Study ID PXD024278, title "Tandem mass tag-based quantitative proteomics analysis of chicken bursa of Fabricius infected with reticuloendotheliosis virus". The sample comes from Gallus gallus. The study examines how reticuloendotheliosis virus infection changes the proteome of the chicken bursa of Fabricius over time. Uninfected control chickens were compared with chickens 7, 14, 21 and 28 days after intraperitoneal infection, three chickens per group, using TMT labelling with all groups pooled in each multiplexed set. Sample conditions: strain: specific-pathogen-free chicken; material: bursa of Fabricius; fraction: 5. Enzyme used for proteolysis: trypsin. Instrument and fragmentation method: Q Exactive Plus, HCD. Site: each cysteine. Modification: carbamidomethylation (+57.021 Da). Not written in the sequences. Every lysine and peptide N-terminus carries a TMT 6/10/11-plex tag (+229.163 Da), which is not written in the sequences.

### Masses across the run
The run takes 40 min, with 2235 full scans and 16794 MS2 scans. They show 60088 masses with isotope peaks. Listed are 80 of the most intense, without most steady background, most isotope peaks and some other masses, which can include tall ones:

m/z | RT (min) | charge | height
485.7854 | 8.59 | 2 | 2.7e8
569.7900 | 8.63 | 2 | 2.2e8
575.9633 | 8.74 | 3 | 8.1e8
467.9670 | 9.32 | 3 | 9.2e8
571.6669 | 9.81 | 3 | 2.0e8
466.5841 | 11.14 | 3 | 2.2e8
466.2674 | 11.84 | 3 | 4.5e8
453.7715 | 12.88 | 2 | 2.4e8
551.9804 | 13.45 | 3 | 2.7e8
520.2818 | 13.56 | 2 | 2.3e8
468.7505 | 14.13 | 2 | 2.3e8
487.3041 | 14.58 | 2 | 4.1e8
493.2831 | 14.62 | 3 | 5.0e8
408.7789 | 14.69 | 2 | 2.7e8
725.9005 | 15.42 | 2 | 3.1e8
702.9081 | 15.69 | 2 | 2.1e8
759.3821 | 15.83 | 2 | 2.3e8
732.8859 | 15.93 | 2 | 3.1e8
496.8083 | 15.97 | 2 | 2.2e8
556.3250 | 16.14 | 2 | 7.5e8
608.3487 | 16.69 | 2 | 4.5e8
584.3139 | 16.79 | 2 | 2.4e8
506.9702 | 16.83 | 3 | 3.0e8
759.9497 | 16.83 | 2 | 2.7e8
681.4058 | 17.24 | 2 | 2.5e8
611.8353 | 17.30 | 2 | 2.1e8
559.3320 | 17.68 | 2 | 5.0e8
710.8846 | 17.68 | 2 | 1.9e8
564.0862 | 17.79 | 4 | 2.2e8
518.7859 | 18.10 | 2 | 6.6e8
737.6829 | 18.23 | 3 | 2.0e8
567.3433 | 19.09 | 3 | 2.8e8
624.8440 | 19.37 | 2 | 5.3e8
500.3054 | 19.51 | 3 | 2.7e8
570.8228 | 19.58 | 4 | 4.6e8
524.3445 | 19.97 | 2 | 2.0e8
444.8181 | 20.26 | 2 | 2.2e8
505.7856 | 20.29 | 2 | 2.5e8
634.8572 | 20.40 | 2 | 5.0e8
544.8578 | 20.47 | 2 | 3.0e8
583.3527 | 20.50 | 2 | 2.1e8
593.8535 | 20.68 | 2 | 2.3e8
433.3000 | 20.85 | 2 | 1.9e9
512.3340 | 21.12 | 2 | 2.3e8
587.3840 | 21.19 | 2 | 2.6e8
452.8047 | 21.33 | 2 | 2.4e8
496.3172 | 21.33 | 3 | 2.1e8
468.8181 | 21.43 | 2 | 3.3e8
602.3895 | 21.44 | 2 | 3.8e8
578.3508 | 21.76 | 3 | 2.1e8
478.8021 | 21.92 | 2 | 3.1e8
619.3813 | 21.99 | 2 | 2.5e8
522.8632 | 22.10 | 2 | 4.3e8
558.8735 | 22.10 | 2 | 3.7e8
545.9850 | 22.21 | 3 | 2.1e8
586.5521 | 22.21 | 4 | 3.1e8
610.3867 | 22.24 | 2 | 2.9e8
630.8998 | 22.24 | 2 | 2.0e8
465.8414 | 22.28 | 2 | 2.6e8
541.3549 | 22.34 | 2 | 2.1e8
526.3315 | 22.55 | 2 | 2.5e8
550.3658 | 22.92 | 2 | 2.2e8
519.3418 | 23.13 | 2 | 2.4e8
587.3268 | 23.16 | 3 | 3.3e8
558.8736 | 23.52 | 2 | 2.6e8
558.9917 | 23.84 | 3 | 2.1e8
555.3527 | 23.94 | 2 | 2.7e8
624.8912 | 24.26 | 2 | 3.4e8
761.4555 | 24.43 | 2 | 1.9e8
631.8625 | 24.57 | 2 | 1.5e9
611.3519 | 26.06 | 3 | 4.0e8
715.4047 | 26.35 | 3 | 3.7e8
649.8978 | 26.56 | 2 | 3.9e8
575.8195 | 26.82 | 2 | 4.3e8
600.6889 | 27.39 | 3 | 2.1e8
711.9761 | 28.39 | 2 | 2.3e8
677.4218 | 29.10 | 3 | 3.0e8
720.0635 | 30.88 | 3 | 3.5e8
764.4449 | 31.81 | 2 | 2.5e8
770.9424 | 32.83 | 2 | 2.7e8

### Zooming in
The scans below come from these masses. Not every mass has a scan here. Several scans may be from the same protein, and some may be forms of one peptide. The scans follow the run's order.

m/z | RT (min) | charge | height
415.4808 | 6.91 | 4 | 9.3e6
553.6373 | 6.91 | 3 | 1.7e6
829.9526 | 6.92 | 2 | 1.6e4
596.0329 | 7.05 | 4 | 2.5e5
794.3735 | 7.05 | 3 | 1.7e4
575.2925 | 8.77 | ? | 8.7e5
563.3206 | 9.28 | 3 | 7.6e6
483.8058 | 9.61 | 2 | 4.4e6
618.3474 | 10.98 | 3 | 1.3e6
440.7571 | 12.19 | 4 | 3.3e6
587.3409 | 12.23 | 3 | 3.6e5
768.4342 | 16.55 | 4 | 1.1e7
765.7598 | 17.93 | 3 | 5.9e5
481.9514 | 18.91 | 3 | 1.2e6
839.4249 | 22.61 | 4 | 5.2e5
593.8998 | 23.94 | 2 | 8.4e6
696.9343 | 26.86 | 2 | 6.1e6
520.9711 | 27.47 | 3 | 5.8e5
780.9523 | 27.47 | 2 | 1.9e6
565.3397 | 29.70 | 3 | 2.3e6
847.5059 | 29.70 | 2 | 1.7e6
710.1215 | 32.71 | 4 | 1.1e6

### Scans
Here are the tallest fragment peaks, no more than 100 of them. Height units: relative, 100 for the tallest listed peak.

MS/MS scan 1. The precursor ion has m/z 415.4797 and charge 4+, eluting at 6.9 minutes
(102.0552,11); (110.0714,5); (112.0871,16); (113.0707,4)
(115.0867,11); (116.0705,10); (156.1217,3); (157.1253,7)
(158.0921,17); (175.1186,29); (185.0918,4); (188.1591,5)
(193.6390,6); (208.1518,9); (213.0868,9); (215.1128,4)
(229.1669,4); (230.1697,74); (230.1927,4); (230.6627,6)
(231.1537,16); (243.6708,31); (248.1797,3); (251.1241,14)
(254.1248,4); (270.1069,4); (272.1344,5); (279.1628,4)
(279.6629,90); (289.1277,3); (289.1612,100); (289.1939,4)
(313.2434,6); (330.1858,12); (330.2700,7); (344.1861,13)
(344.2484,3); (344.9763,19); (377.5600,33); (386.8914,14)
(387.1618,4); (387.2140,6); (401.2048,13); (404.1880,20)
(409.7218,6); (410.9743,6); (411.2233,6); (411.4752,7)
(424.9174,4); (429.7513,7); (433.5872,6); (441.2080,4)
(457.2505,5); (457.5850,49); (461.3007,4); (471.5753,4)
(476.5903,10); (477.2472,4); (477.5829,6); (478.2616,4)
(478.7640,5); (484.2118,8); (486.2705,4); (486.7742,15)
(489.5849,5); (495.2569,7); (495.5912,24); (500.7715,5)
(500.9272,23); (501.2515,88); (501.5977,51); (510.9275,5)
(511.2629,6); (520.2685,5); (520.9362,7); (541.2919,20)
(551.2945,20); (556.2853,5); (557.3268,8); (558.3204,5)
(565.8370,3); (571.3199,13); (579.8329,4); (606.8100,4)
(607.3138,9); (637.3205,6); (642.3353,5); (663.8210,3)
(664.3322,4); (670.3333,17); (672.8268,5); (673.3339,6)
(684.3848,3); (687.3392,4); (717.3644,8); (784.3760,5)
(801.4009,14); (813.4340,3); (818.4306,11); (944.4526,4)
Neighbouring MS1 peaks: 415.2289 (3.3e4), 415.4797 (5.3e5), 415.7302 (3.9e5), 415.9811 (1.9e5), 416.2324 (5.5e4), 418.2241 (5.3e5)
Putative peptide: RGDENKPDGGR
Match confidence: firm
Protein: Eukaryotic translation initiation factor 4B (EIF4B, A0A8V0ZQ22)
Identified fragments: 175.1186 (y1) | 289.1612 (y3) | 404.1880 (y4) | 251.1241 (y5++) | 429.7513 (y6++) | 486.7742 (y7++) | 551.2945 (y8++) | 637.3205 (y10++) | 193.6390 (b1++) | 558.3204 (b3) | 279.6629 (b3++) | 344.1861 (b4++) | 801.4009 (b5) | 401.2048 (b5++) | 579.8329 (b6++) | 386.8914 (b6+++) | 457.5850 (b8+++) | 476.5903 (b9+++) | 158.0921 (y1-NH3) | 215.1128 (y2-NH3) | 272.1344 (y3-NH3) | 387.1618 (y4-NH3) | 484.2118 (y5-NH3) | 478.2616 (y7-NH3++) | 541.2919 (b3-NH3) | 670.3333 (b4-NH3) | 784.3760 (b5-NH3) | 571.3199 (b6-NH3++) | 410.9743 (prec-H2O++++) | 411.2233 (prec-NH3++++) | 185.0918 (int. PD-CO) | 213.0868 (int. PD) | 270.1069 (int. PDG) | 684.3848 (int. NKPD) | 102.0552 (immonium E) | 112.0871 (immonium R-NH3) | 230.1697 (intact tag) | 411.4752 (prec-NH3++++ iso1)

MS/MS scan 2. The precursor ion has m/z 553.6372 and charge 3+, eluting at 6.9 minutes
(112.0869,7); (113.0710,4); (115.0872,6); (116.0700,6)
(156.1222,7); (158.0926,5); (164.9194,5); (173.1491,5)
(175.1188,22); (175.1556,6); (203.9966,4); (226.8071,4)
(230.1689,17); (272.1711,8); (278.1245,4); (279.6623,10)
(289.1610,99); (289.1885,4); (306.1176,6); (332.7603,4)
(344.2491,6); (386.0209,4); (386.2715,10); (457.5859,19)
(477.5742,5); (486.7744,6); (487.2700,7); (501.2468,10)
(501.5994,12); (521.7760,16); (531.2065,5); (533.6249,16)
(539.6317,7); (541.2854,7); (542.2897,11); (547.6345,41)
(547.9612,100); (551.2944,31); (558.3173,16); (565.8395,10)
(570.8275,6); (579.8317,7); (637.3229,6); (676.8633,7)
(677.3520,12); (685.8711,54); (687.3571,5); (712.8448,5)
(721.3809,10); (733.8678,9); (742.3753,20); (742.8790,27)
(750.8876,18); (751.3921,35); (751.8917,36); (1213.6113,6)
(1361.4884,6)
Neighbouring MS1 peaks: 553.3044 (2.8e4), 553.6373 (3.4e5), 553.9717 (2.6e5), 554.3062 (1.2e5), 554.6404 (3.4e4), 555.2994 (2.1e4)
Same neutral mass as scan 1, in a different charge state and at about the same time. Recurring here: that scan's b3, b3++, b6++, y1, y3, y7++, y8++ and y10++.
Putative peptide: RGDENKPDGGR
Match confidence: firm
Protein: Eukaryotic translation initiation factor 4B (EIF4B, A0A8V0ZQ22)
Identified fragments: 175.1188 (y1) | 289.1610 (y3) | 501.2468 (y5) | 486.7744 (y7++) | 551.2944 (y8++) | 637.3229 (y10++) | 386.2715 (b1) | 558.3173 (b3) | 279.6623 (b3++) | 687.3571 (b4) | 579.8317 (b6++) | 685.8711 (b8++) | 158.0926 (y1-NH3) | 542.2897 (y8-H2O++) | 541.2854 (b3-NH3) | 570.8275 (b6-H2O++) | 676.8633 (b8-H2O++) | 677.3520 (b8-NH3++) | 547.6345 (prec-H2O+++) | 547.9612 (prec-NH3+++) | 112.0869 (immonium R-NH3) | 230.1689 (intact tag)

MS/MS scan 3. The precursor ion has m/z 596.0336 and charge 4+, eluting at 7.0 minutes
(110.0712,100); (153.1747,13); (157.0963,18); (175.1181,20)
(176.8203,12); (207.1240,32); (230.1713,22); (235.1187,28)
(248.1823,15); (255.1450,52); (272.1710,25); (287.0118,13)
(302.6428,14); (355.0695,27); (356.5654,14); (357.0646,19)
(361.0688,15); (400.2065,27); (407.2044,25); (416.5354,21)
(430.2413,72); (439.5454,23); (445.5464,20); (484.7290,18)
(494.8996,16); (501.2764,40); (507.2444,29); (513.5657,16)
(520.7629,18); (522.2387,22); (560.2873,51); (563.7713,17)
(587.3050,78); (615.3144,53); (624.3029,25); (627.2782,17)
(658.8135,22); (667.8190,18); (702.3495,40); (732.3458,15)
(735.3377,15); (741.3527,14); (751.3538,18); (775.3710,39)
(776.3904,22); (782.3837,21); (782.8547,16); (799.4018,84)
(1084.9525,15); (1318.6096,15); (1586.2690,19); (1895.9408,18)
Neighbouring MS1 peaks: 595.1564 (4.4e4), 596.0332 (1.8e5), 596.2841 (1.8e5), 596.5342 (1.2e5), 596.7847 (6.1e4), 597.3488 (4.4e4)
Putative peptide: SQDSQHTPHSM[+15.9949]TPSNASAPR
Match confidence: firm
Protein: B-cell CLL/lymphoma 9 protein (BCL9, A0A1D5PQ44)
Identified fragments: 175.1181 (y1) | 272.1710 (y2) | 430.2413 (y4) | 501.2764 (y5) | 615.3144 (y6) | 702.3495 (y7) | 799.4018 (y8) | 400.2065 (y8++) | 735.3377 (y14++) | 560.2873 (b3) | 775.3710 (b5) | 507.2444 (b7++) | 624.3029 (b9++) | 416.5354 (b9+++) | 667.8190 (b10++) | 445.5464 (b10+++) | 255.1450 (y2-NH3) | 782.3837 (y8-NH3) | 627.2782 (y12-H2O++) | 658.8135 (b10-H2O++) | 782.8547 (b12-H2O++) | 207.1240 (int. PH-CO) | 235.1187 (int. PH) | 110.0712 (immonium H) | 230.1713 (intact tag)

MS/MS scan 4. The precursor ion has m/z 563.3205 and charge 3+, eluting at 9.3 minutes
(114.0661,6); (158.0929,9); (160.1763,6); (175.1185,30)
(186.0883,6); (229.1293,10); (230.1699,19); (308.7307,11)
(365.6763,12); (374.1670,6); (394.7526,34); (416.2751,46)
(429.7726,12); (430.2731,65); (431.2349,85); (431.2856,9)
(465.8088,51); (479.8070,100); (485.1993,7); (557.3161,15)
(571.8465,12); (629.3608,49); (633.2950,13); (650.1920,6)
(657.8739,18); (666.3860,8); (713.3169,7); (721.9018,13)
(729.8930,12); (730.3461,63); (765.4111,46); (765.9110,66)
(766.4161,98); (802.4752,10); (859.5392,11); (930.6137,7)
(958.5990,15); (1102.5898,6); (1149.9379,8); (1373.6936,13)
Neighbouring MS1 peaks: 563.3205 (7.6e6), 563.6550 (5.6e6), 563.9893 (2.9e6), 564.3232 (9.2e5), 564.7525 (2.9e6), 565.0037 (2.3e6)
Putative peptide: GKGSAVPSDGQAR
Match confidence: firm
Protein: Single-stranded DNA-binding protein 3 (SSBP3, Q98948)
Identified fragments: 175.1185 (y1) | 431.2349 (y4) | 633.2950 (y6) | 730.3461 (y7) | 365.6763 (y7++) | 394.7526 (b4++) | 859.5392 (b5) | 430.2731 (b5++) | 958.5990 (b6) | 479.8070 (b6++) | 571.8465 (b8++) | 629.3608 (b9++) | 657.8739 (b10++) | 721.9018 (b11++) | 158.0929 (y1-NH3) | 229.1293 (y2-NH3) | 713.3169 (y7-NH3) | 930.6137 (a6) | 557.3161 (prec-H2O+++) | 186.0883 (int. GQ) | 485.1993 (int. PSDGQ) | 230.1699 (intact tag)

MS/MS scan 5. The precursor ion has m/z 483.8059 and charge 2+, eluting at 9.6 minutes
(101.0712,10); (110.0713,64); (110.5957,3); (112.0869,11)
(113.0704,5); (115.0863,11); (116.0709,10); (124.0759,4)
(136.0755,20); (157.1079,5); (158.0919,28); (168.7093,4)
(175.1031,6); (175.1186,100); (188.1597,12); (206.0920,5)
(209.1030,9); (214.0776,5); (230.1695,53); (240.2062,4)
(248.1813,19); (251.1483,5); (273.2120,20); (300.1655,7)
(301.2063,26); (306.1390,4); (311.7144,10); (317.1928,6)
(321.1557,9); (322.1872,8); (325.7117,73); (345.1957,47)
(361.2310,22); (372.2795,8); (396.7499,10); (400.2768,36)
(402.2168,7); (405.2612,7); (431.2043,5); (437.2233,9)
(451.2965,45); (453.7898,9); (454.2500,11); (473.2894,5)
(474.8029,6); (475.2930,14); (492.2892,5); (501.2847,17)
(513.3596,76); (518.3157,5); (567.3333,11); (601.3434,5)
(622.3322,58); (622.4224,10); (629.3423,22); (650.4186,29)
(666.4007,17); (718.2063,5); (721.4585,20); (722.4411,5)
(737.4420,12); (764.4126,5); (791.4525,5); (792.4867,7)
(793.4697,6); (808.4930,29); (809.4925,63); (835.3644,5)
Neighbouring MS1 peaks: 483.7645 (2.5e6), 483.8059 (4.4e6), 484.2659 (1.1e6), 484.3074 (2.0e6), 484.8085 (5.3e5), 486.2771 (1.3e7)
Putative peptide: AVLHAAR
Match confidence: firm
Protein: Hypoxia up-regulated protein 1 (HYOU1, Q5ZLK7)
Identified fragments: 175.1186 (y1) | 317.1928 (y3) | 454.2500 (y4) | 567.3333 (y5) | 666.4007 (y6) | 301.2063 (b1) | 400.2768 (b2) | 513.3596 (b3) | 650.4186 (b4) | 325.7117 (b4++) | 721.4585 (b5) | 361.2310 (b5++) | 792.4867 (b6) | 396.7499 (b6++) | 157.1079 (y1-H2O) | 158.0919 (y1-NH3) | 300.1655 (y3-NH3) | 437.2233 (y4-NH3) | 273.2120 (a1) | 372.2795 (a2) | 622.4224 (a4) | 474.8029 (prec-H2O++) | 475.2930 (prec-NH3++) | 209.1030 (int. HA) | 251.1483 (int. LH) | 322.1872 (int. LHA) | 110.0713 (immonium H) | 112.0869 (immonium R-NH3) | 230.1695 (intact tag)

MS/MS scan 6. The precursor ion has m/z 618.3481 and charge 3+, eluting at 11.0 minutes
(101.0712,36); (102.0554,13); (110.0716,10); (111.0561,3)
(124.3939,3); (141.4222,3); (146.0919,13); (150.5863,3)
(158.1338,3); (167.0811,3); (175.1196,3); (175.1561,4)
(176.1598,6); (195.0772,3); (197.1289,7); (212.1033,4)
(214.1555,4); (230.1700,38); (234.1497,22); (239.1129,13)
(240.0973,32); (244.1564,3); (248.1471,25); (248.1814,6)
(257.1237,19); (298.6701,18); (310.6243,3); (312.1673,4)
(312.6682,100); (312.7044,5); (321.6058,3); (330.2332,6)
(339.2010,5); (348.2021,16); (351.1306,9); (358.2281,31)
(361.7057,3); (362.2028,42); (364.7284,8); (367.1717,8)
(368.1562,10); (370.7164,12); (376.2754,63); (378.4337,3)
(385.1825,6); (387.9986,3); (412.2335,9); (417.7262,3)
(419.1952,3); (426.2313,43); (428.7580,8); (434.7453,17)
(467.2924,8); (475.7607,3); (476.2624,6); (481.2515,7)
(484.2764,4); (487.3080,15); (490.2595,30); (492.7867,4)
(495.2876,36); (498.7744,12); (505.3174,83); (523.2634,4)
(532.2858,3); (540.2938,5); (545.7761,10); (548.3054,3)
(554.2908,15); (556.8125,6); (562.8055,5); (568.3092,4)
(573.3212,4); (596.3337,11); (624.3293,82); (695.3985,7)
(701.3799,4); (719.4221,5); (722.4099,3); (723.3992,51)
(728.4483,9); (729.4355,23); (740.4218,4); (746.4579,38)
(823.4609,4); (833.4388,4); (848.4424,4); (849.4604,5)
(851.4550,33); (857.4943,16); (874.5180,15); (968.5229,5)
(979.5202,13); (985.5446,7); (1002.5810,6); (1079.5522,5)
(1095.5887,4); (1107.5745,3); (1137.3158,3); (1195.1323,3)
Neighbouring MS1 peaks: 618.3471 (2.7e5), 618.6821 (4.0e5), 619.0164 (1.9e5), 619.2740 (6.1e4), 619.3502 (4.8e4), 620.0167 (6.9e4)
Putative peptide: QHEVQQQQLEK
Match confidence: firm
Protein: Serine/threonine-protein kinase/endoribonuclease IRE1 (ERN2, A0A8V0Z6T1)
Identified fragments: 376.2754 (y1) | 505.3174 (y2) | 746.4579 (y4) | 874.5180 (y5) | 1002.5810 (y6) | 358.2281 (b1) | 495.2876 (b2) | 248.1471 (b2++) | 624.3293 (b3) | 312.6682 (b3++) | 723.3992 (b4) | 362.2028 (b4++) | 851.4550 (b5) | 426.2313 (b5++) | 979.5202 (b6) | 490.2595 (b6++) | 1107.5745 (b7) | 554.2908 (b7++) | 487.3080 (y2-H2O) | 244.1564 (y2-H2O++) | 728.4483 (y4-H2O) | 729.4355 (y4-NH3) | 364.7284 (y4-H2O++) | 857.4943 (y5-NH3) | 428.7580 (y5-H2O++) | 985.5446 (y6-NH3) | 492.7867 (y6-H2O++) | 556.8125 (y7-H2O++) | 833.4388 (b5-H2O) | 481.2515 (b6-H2O++) | 545.7761 (b7-NH3++) | 330.2332 (a1) | 467.2924 (a2) | 596.3337 (a3) | 695.3985 (a4) | 823.4609 (a5) | 257.1237 (int. QQ) | 385.1825 (int. QQQ) | 101.0712 (immonium Q) | 102.0554 (immonium E) | 110.0716 (immonium H) | 230.1700 (intact tag)

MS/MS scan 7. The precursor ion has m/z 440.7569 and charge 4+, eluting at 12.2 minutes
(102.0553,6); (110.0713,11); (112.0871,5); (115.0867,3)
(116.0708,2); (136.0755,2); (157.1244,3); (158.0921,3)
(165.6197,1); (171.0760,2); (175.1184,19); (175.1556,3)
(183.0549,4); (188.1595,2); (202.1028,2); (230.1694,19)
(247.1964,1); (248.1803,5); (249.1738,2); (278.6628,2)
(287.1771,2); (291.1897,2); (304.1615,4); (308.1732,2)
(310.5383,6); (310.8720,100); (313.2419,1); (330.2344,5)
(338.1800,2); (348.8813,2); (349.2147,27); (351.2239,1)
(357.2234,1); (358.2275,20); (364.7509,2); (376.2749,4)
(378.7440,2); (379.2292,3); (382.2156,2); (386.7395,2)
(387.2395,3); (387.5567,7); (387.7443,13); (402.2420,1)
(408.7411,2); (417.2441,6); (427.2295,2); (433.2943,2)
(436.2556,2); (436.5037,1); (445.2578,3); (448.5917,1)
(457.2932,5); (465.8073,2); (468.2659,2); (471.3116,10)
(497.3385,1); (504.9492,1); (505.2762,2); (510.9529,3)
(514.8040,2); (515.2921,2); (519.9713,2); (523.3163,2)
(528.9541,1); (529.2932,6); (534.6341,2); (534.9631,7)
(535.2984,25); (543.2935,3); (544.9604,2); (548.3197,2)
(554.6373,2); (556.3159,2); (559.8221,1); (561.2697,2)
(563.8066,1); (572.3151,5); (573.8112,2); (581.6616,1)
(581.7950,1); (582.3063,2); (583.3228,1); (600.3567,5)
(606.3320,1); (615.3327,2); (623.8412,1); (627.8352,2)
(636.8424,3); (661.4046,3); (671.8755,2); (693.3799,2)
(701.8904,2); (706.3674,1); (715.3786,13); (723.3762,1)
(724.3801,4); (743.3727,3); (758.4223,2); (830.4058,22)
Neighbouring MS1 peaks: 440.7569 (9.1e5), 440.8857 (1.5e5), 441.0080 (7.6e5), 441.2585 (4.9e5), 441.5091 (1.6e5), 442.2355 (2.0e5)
Putative peptide: QLEDDKRLER
Match confidence: firm
Protein: Eukaryotic translation initiation factor 4B (EIF4B, A0A8V0ZQ22)
Identified fragments: 175.1184 (y1) | 304.1615 (y2) | 417.2441 (y3) | 287.1771 (y4++) | 465.8073 (y5++) | 310.8720 (y5+++) | 523.3163 (y6++) | 349.2147 (y6+++) | 387.5567 (y7+++) | 701.8904 (y9++) | 468.2659 (y9+++) | 358.2275 (b1) | 471.3116 (b2) | 600.3567 (b3) | 715.3786 (b4) | 830.4058 (b5) | 448.5917 (b7+++) | 158.0921 (y1-NH3) | 556.3159 (y4-NH3) | 278.6628 (y4-NH3++) | 457.2932 (y5-NH3++) | 514.8040 (y6-NH3++) | 572.3151 (y7-NH3++) | 636.8424 (y8-NH3++) | 693.3799 (y9-NH3++) | 583.3228 (b3-NH3) | 330.2344 (a1) | 436.2556 (prec-H2O++++) | 436.5037 (prec-NH3++++) | 102.0553 (immonium E) | 112.0871 (immonium R-NH3) | 230.1694 (intact tag)

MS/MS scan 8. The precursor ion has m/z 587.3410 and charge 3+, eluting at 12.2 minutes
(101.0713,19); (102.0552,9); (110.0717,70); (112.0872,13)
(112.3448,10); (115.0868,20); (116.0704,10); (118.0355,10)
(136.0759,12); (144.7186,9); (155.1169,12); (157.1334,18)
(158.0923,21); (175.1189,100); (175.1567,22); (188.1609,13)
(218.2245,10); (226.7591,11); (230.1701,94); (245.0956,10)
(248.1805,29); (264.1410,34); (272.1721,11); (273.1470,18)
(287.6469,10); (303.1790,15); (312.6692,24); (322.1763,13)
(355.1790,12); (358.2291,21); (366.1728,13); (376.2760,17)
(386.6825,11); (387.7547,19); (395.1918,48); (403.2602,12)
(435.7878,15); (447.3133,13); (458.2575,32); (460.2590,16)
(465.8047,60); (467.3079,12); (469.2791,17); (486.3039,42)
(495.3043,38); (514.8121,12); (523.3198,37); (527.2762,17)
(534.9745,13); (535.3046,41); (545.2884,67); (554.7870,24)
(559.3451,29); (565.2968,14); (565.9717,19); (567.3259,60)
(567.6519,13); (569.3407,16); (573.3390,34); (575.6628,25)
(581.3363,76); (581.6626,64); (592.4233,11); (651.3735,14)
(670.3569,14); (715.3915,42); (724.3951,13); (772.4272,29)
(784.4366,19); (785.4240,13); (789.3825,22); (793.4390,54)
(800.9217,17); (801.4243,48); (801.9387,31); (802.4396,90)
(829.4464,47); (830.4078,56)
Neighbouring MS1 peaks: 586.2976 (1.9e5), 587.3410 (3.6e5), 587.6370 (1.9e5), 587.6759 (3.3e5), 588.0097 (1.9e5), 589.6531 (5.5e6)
The same neutral mass as scan 7, in a different charge state and at about the same time. The peaks in common include that scan's b1, b5, y1, y5++ and y6++.
Putative peptide: QLEDDKRLER
Match confidence: firm
Protein: Eukaryotic translation initiation factor 4B (EIF4B, A0A8V0ZQ22)
Identified fragments: 175.1189 (y1) | 573.3390 (y4) | 465.8047 (y5++) | 523.3198 (y6++) | 358.2291 (b1) | 830.4078 (b5) | 158.0923 (y1-NH3) | 514.8121 (y6-NH3++) | 784.4366 (b9-H2O++) | 581.3363 (prec-H2O+++) | 581.6626 (prec-NH3+++) | 101.0713 (immonium Q) | 102.0552 (immonium E) | 112.0872 (immonium R-NH3) | 230.1701 (intact tag)

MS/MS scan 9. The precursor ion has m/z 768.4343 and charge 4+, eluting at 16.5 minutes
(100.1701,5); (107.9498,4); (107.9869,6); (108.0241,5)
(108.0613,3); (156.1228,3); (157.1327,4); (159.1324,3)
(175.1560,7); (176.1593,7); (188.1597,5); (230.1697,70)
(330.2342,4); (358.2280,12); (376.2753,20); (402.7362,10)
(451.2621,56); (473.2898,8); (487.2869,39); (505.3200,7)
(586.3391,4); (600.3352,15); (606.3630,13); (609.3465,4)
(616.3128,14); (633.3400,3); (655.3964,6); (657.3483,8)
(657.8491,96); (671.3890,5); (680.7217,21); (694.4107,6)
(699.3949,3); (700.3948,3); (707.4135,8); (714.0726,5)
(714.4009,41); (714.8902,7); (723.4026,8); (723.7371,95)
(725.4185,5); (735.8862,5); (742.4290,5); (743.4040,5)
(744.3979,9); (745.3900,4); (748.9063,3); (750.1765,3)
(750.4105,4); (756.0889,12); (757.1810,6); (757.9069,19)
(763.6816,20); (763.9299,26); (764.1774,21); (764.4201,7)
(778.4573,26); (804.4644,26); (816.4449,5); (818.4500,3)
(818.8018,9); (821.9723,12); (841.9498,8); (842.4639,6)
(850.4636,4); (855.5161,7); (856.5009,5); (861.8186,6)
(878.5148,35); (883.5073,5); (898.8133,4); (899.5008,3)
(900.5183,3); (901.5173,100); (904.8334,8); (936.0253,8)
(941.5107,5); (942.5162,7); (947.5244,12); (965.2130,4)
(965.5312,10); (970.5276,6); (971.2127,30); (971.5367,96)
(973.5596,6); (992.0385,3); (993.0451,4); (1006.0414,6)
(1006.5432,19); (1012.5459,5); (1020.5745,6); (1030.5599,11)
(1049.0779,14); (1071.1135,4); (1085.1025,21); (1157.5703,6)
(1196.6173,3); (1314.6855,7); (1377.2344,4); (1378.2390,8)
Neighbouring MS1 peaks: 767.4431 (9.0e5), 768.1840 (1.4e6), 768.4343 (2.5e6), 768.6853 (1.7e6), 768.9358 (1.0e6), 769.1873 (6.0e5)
Putative peptide: QEEKPEDISPAKEPPTTEK at M+1
Match confidence: firm
Protein: Hypoxia up-regulated protein 1 (HYOU1, Q5ZLK7)
Identified fragments: 376.2753 (y1) | 505.3200 (y2) | 606.3630 (y3) | 707.4135 (y4) | 804.4644 (y5) | 402.7362 (y5++) | 901.5173 (y6) | 451.2621 (y6++) | 1030.5599 (y7) | 694.4107 (y8++) | 778.4573 (y10++) | 821.9723 (y11++) | 878.5148 (y12++) | 936.0253 (y13++) | 1049.0779 (y15++) | 818.8018 (y16+++) | 861.8186 (y17+++) | 904.8334 (y18+++) | 358.2280 (b1) | 616.3128 (b3) | 487.2869 (b4++) | 600.3352 (b6++) | 1314.6855 (b7) | 657.8491 (b7++) | 757.9069 (b9++) | 841.9498 (b11++) | 1020.5745 (b12++) | 680.7217 (b12+++) | 1085.1025 (b13++) | 723.7371 (b13+++) | 756.0889 (b14+++) | 898.8133 (b18+++) | 883.5073 (y6-H2O) | 1012.5459 (y7-H2O) | 992.0385 (y14-NH3++) | 748.9063 (b9-H2O++) | 330.2342 (a1) | 763.6816 (prec-H2O++++) | 763.9299 (prec-NH3++++) | 655.3964 (int. PAKE) | 230.1697 (intact tag) | 764.1774 (prec-NH3++++ iso1)

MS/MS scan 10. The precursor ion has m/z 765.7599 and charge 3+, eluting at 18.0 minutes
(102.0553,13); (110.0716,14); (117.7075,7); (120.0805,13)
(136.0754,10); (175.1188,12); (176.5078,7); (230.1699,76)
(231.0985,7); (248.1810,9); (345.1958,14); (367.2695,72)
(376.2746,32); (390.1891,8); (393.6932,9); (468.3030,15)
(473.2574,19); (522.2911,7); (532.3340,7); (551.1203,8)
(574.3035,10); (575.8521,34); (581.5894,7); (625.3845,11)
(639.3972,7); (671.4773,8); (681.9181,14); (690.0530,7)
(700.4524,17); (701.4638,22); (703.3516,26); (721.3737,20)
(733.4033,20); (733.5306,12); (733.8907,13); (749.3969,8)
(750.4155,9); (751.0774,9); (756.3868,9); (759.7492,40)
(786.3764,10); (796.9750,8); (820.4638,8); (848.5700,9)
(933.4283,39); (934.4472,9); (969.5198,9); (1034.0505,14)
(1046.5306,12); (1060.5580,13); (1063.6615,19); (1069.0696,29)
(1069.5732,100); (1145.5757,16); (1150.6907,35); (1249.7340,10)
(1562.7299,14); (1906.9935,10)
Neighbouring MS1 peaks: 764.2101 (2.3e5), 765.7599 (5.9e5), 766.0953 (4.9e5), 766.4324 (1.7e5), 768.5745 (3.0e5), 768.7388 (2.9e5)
Putative peptide: DGATETELVSGASDKK
Match confidence: firm
Protein: Elongator complex protein 2 (ELP2, A0A8V0XTD3)
Identified fragments: 376.2746 (y1) | 733.5306 (y2) | 367.2695 (y2++) | 848.5700 (y3) | 468.3030 (y4++) | 1063.6615 (y6) | 532.3340 (y6++) | 1150.6907 (y7) | 575.8521 (y7++) | 1249.7340 (y8) | 625.3845 (y8++) | 681.9181 (y9++) | 796.9750 (y11++) | 345.1958 (b1) | 473.2574 (b3) | 574.3035 (b4) | 703.3516 (b5) | 933.4283 (b7) | 1046.5306 (b8) | 1145.5757 (b9) | 1562.7299 (b14) | 786.3764 (b6-H2O) | 759.7492 (prec-H2O+++) | 231.0985 (int. TE) | 102.0553 (immonium E) | 230.1699 (intact tag)

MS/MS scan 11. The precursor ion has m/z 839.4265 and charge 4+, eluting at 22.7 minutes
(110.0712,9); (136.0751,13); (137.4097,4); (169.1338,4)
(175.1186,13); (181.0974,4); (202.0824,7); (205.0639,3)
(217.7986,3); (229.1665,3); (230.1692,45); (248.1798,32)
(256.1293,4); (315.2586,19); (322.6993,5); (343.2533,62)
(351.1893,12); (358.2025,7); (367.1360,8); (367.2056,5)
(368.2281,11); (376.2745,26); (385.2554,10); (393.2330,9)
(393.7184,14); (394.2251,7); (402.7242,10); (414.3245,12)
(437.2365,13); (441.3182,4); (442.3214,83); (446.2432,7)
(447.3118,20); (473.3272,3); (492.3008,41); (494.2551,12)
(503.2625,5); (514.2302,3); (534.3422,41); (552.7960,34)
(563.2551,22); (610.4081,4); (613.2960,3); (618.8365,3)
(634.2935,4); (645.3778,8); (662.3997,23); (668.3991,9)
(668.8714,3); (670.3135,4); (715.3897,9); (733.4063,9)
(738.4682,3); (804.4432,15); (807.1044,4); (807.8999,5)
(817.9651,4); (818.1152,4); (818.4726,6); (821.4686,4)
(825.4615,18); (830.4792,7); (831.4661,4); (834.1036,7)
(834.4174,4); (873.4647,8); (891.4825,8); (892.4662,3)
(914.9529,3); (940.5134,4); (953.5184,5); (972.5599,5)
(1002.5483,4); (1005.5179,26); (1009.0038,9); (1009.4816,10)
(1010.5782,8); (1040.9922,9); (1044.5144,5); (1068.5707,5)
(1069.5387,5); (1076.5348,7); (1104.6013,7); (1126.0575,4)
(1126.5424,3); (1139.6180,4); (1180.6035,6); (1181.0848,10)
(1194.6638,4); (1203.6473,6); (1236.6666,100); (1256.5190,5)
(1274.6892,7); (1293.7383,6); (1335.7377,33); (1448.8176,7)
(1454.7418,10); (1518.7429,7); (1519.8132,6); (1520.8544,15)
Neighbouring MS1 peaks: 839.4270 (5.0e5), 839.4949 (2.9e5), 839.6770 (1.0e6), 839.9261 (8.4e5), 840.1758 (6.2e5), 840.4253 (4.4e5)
Putative peptide: YVPGSASNVVAPVGGHDPYTGM[+15.9949]GAYQSAK
Match confidence: firm
Protein: Phospholipase A-2-activating protein (PLAA, A0A8V0XVG5)
Identified fragments: 376.2745 (y1) | 447.3118 (y2) | 534.3422 (y3) | 662.3997 (y4) | 825.4615 (y5) | 953.5184 (y7) | 1518.7429 (y12) | 1040.9922 (y18++) | 1076.5348 (y19++) | 1126.0575 (y20++) | 393.2330 (b1) | 492.3008 (b2) | 733.4063 (b5) | 804.4432 (b6) | 891.4825 (b7) | 1005.5179 (b8) | 1104.6013 (b9) | 1203.6473 (b10) | 1274.6892 (b11) | 645.3778 (y4-NH3) | 322.6993 (y4-H2O++) | 1454.7418 (y12-CH4SO) | 1009.0038 (y18-CH4SO++) | 1044.5144 (y19-CH4SO++) | 715.3897 (b5-H2O) | 873.4647 (b7-H2O) | 367.1360 (int. GGHD) | 563.2551 (int. PVGGHD) | 110.0712 (immonium H) | 136.0751 (immonium Y) | 230.1692 (intact tag)
Likely also present: IVPAQTGNPSVPIR, charge 2, m/z 839.50; its peaks: 175.1186 (y1) | 385.2554 (y3) | 442.3214 (b2) | 610.4081 (b4) | 738.4682 (b5) | 940.5134 (y9) | 1010.5782 (b8) | 1068.5707 (y10) | 1139.6180 (y11) | 1194.6638 (b10) | 1236.6666 (y12) | 1293.7383 (b11) | 1335.7377 (y13)

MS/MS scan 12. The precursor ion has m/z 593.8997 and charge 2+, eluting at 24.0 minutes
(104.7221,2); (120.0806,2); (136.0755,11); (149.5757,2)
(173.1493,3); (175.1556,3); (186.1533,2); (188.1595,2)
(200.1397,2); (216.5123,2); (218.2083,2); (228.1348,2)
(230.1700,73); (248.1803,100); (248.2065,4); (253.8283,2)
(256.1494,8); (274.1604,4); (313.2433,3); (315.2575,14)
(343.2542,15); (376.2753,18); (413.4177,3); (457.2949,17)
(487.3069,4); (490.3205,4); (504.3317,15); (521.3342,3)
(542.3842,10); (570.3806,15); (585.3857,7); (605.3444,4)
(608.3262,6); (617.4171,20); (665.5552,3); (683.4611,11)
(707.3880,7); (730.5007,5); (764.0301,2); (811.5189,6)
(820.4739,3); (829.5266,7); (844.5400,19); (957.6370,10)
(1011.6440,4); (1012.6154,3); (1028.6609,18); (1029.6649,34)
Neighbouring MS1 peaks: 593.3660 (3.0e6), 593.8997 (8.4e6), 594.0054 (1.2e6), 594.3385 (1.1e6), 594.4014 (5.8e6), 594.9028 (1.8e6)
Putative peptide: no peptide assigned

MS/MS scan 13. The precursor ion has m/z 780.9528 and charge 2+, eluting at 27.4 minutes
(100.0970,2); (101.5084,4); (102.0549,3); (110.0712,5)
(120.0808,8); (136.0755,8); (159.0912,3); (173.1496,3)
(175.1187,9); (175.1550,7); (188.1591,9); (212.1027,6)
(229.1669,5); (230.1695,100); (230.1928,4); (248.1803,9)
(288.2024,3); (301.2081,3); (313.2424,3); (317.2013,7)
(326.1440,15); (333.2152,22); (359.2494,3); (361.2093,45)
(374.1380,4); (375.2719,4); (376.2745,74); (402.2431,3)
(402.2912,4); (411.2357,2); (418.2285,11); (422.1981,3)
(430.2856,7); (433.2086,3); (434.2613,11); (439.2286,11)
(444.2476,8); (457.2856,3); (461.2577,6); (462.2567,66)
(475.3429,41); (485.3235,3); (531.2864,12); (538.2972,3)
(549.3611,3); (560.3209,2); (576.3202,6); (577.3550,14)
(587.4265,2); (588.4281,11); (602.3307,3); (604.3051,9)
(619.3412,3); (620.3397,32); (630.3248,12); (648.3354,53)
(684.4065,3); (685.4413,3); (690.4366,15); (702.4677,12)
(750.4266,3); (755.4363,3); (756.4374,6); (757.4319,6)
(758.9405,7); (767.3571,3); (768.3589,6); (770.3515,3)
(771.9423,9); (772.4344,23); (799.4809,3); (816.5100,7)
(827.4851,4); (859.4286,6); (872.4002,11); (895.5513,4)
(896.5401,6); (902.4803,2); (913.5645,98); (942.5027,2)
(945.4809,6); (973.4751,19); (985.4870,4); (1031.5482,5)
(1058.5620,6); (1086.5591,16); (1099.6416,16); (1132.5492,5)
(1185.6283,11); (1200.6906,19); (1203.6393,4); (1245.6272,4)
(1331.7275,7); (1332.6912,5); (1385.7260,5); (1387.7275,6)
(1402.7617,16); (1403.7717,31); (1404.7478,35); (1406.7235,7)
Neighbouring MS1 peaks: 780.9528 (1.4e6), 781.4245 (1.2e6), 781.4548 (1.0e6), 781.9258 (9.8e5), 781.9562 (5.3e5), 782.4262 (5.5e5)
Putative peptide: MTWPNNIVK
Match confidence: firm
Protein: Set1/Ash2 histone methyltransferase complex subunit ASH2 (ASH2L, A0A8V0Z4L1)
Identified fragments: 376.2745 (y1) | 475.3429 (y2) | 588.4281 (y3) | 702.4677 (y4) | 816.5100 (y5) | 913.5645 (y6) | 457.2856 (y6++) | 1099.6416 (y7) | 1200.6906 (y8) | 361.2093 (b1) | 462.2567 (b2) | 648.3354 (b3) | 859.4286 (b5) | 973.4751 (b6) | 1086.5591 (b7) | 1185.6283 (b8) | 359.2494 (y1-NH3) | 685.4413 (y4-NH3) | 799.4809 (y5-NH3) | 896.5401 (y6-NH3) | 444.2476 (b2-H2O) | 630.3248 (b3-H2O) | 333.2152 (a1) | 434.2613 (a2) | 620.3397 (a3) | 945.4809 (a6) | 1058.5620 (a7) | 771.9423 (prec-H2O++) | 772.4344 (prec-NH3++) | 212.1027 (int. PN) | 326.1440 (int. PNN) | 439.2286 (int. PNNI) | 538.2972 (int. PNNIV) | 159.0912 (immonium W) | 230.1695 (intact tag)
Likely also present: SLFLPEDENLR, charge 2, m/z 781.42; its peaks: 175.1187 (y1) | 288.2024 (y2) | 402.2431 (y3) | 430.2856 (b2) | 531.2864 (y4) | 577.3550 (b3) | 690.4366 (b4) | 985.4870 (y8) | 1387.7275 (b10)

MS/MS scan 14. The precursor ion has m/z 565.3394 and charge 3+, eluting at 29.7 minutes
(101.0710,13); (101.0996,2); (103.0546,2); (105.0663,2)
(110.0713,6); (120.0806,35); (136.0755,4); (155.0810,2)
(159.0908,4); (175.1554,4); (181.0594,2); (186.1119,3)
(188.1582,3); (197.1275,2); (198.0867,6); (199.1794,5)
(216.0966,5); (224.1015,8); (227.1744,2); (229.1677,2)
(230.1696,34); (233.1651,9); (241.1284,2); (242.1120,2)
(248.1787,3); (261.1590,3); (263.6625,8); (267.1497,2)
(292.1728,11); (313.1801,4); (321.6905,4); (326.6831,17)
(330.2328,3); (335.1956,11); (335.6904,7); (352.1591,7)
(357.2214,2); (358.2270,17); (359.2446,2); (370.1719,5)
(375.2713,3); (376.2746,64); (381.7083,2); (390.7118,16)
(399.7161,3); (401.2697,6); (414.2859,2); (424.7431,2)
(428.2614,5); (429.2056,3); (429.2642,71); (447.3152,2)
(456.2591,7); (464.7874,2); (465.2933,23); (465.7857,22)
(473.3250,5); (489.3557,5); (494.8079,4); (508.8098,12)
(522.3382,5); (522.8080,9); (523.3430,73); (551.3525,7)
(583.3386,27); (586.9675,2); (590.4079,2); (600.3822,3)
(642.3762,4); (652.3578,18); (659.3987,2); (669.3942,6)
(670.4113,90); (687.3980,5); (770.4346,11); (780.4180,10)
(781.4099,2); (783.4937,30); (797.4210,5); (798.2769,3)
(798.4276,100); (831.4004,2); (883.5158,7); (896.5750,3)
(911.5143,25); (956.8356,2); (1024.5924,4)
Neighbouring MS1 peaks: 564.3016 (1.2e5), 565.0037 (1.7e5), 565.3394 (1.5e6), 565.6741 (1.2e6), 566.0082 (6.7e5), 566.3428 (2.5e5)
Putative peptide: QAPGSQIIFFK
Match confidence: firm
Protein: Set1/Ash2 histone methyltransferase complex subunit ASH2 (ASH2L, A0A8V0Z4L1)
Identified fragments: 376.2746 (y1) | 523.3430 (y2) | 670.4113 (y3) | 783.4937 (y4) | 896.5750 (y5) | 358.2270 (b1) | 429.2642 (b2) | 583.3386 (b4) | 798.4276 (b6) | 911.5143 (b7) | 1024.5924 (b8) | 359.2446 (y1-NH3) | 652.3578 (b5-H2O) | 780.4180 (b6-H2O) | 330.2328 (a1) | 401.2697 (a2) | 770.4346 (a6) | 883.5158 (a7) | 155.0810 (int. PG) | 198.0867 (int. SQ-H2O) | 199.1794 (int. II-CO) | 216.0966 (int. SQ) | 224.1015 (int. PGS-H2O) | 227.1744 (int. II) | 233.1651 (int. IF-CO) | 242.1120 (int. PGS) | 261.1590 (int. IF) | 370.1719 (int. PGSQ) | 101.0710 (immonium Q) | 120.0806 (immonium F) | 230.1696 (intact tag)

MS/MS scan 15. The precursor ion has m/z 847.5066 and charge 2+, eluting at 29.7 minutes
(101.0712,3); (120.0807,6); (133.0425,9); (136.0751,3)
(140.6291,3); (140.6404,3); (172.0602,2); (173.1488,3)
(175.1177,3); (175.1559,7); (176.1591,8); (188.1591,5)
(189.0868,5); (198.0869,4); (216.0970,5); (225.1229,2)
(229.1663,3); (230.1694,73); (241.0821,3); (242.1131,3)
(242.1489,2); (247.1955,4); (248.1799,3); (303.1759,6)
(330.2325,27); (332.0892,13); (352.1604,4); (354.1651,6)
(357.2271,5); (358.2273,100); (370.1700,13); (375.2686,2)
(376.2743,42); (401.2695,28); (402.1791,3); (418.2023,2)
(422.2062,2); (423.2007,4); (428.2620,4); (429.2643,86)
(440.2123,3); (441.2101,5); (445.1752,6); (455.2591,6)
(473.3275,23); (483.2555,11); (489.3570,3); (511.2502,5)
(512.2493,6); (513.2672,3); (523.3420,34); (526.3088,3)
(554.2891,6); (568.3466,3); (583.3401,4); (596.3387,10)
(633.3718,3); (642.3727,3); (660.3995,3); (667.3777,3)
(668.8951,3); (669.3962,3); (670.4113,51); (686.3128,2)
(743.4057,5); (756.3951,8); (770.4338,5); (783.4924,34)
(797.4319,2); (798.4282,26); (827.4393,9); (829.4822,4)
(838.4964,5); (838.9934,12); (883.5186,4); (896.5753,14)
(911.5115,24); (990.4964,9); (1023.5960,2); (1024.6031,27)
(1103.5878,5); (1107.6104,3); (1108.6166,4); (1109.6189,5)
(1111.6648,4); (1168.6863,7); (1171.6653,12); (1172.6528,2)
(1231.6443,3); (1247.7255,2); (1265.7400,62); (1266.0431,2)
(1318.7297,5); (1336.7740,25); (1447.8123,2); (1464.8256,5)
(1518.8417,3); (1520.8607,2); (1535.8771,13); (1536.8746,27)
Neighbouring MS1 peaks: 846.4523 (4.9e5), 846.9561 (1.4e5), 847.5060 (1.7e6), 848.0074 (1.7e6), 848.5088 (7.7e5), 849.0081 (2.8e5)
Same neutral mass as scan 14, in a different charge state and at about the same time. The peaks in common include that scan's b6, b7, b8, y1, y2, y3, y4 and y5.
Putative peptide: QAPGSQIIFFK
Match confidence: firm
Protein: Set1/Ash2 histone methyltransferase complex subunit ASH2 (ASH2L, A0A8V0Z4L1)
Identified fragments: 376.2743 (y1) | 523.3420 (y2) | 670.4113 (y3) | 783.4924 (y4) | 896.5753 (y5) | 1111.6648 (y7) | 1168.6863 (y8) | 1265.7400 (y9) | 633.3718 (y9++) | 1336.7740 (y10) | 668.8951 (y10++) | 358.2273 (b1) | 429.2643 (b2) | 583.3401 (b4) | 798.4282 (b6) | 911.5115 (b7) | 1024.6031 (b8) | 1171.6653 (b9) | 1318.7297 (b10) | 1247.7255 (y9-H2O) | 330.2325 (a1) | 401.2695 (a2) | 770.4338 (a6) | 883.5186 (a7) | 838.4964 (prec-H2O++) | 838.9934 (prec-NH3++) | 198.0869 (int. SQ-H2O) | 216.0970 (int. SQ) | 242.1131 (int. PGS) | 242.1489 (int. QI) | 370.1700 (int. PGSQ) | 483.2555 (int. PGSQI) | 596.3387 (int. PGSQII) | 101.0712 (immonium Q) | 120.0807 (immonium F) | 230.1694 (intact tag) | 669.3962 (y10++ iso1)

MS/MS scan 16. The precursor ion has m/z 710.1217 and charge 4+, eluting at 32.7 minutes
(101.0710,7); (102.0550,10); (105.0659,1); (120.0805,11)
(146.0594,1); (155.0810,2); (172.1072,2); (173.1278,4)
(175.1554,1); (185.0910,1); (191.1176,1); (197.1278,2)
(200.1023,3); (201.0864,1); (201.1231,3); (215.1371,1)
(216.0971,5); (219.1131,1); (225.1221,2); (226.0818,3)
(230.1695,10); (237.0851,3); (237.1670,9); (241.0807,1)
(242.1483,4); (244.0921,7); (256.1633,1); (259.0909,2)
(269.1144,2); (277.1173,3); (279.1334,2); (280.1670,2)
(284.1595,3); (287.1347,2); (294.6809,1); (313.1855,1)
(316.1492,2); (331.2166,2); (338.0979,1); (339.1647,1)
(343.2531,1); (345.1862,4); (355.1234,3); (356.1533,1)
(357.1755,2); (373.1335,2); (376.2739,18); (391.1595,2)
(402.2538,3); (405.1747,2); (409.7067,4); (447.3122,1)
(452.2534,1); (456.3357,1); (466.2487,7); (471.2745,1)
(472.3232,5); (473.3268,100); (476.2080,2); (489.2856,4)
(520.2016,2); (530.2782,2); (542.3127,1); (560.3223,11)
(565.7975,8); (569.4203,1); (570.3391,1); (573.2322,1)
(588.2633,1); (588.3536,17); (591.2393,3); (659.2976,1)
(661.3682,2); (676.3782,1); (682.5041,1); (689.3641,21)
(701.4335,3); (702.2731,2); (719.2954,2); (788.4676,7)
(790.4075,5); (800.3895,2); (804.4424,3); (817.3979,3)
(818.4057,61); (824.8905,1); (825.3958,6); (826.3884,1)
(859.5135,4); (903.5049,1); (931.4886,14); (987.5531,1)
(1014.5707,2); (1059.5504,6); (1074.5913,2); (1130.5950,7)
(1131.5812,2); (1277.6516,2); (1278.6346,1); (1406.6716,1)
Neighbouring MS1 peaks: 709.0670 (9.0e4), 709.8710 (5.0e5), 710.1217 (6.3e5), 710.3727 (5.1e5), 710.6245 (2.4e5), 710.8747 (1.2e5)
Putative peptide: TASAEEIQAFENELSQASIDPK at M+1
Match confidence: firm
Protein: Phospholipase A-2-activating protein (PLAA, A0A8V0XVG5)
Identified fragments: 376.2739 (y1) | 473.3268 (y2) | 237.1670 (y2++) | 588.3536 (y3) | 294.6809 (y3++) | 701.4335 (y4) | 788.4676 (y5) | 859.5135 (y6) | 1074.5913 (y8) | 331.2166 (b1) | 402.2538 (b2) | 489.2856 (b3) | 560.3223 (b4) | 689.3641 (b5) | 818.4057 (b6) | 931.4886 (b7) | 1059.5504 (b8) | 1130.5950 (b9) | 1277.6516 (b10) | 570.3391 (y3-H2O) | 471.2745 (b3-H2O) | 542.3127 (b4-H2O) | 800.3895 (b6-H2O) | 661.3682 (a5) | 790.4075 (a6) | 172.1072 (int. QA-CO) | 173.1278 (int. LS-CO) | 191.1176 (int. AF-CO) | 200.1023 (int. QA) | 201.0864 (int. AE) | 201.1231 (int. LS) | 216.0971 (int. SQ) | 219.1131 (int. AF) | 226.0818 (int. EN-H2O) | 241.0807 (int. EE-H2O) | 242.1483 (int. IQ) | 244.0921 (int. EN) | 259.0909 (int. EE) | 277.1173 (int. FE) | 287.1347 (int. SQA) | 313.1855 (int. IQA) | 316.1492 (int. SID) | 339.1647 (int. NEL-H2O) | 355.1234 (int. ENE-H2O) | 357.1755 (int. NEL) | 373.1335 (int. ENE) | 391.1595 (int. FEN) | 520.2016 (int. FENE) | 101.0710 (immonium Q) | 102.0550 (immonium E) | 120.0805 (immonium F) | 230.1695 (intact tag)

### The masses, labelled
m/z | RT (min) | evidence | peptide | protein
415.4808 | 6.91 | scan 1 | RGDENKPDGGR | EIF4B
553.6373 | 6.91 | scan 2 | RGDENKPDGGR | EIF4B
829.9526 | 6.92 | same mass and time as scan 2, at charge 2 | RGDENKPDGGR | EIF4B
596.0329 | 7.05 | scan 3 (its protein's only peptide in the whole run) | SQDSQHTPHSM[+15.9949]TPSNASAPR | BCL9 (rests on one peptide)
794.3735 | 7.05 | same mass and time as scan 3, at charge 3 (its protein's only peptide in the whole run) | SQDSQHTPHSM[+15.9949]TPSNASAPR | BCL9 (rests on one peptide)
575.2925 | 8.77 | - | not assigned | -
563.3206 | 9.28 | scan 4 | GKGSAVPSDGQAR | SSBP3
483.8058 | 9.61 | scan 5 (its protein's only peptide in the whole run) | AVLHAAR | HYOU1 (rests on one peptide)
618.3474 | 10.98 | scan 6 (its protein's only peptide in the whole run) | QHEVQQQQLEK | ERN2 (rests on one peptide)
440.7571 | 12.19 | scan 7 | QLEDDKRLER | EIF4B
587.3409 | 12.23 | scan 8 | QLEDDKRLER | EIF4B
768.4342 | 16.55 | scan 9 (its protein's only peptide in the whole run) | QEEKPEDISPAKEPPTTEK at M+1 | HYOU1 (rests on one peptide)
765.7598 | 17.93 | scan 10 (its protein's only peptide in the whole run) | DGATETELVSGASDKK | ELP2 (rests on one peptide)
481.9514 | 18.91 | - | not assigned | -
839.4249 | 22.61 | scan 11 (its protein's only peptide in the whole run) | YVPGSASNVVAPVGGHDPYTGM[+15.9949]GAYQSAK | PLAA (rests on one peptide)
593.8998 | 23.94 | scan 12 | not assigned | -
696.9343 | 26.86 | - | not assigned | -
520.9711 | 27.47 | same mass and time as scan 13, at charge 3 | MTWPNNIVK | ASH2L
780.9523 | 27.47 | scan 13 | MTWPNNIVK | ASH2L
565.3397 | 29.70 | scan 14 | QAPGSQIIFFK | ASH2L
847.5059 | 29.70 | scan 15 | QAPGSQIIFFK | ASH2L
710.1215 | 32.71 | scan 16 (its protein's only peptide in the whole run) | TASAEEIQAFENELSQASIDPK at M+1 | PLAA (rests on one peptide)

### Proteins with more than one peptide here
- Scans 1, 2, 7 and 8: 2 peptides of Eukaryotic translation initiation factor 4B (EIF4B, A0A8V0ZQ22). These scans cover residues 431-440 and 570-580 of its 638 residues.
- Scans 5 and 9: 2 peptides of Hypoxia up-regulated protein 1 (HYOU1, Q5ZLK7). These scans cover residues 178-184 and 953-971 of its 1002 residues.
- Scans 11 and 16: 2 peptides of Phospholipase A-2-activating protein (PLAA, A0A8V0XVG5). These scans cover residues 354-375 and 550-578 of its 844 residues.
- Scans 13, 14 and 15: 2 peptides of Set1/Ash2 histone methyltransferase complex subunit ASH2 (ASH2L, A0A8V0Z4L1). These scans cover residues 200-208 and 524-534 of its 617 residues.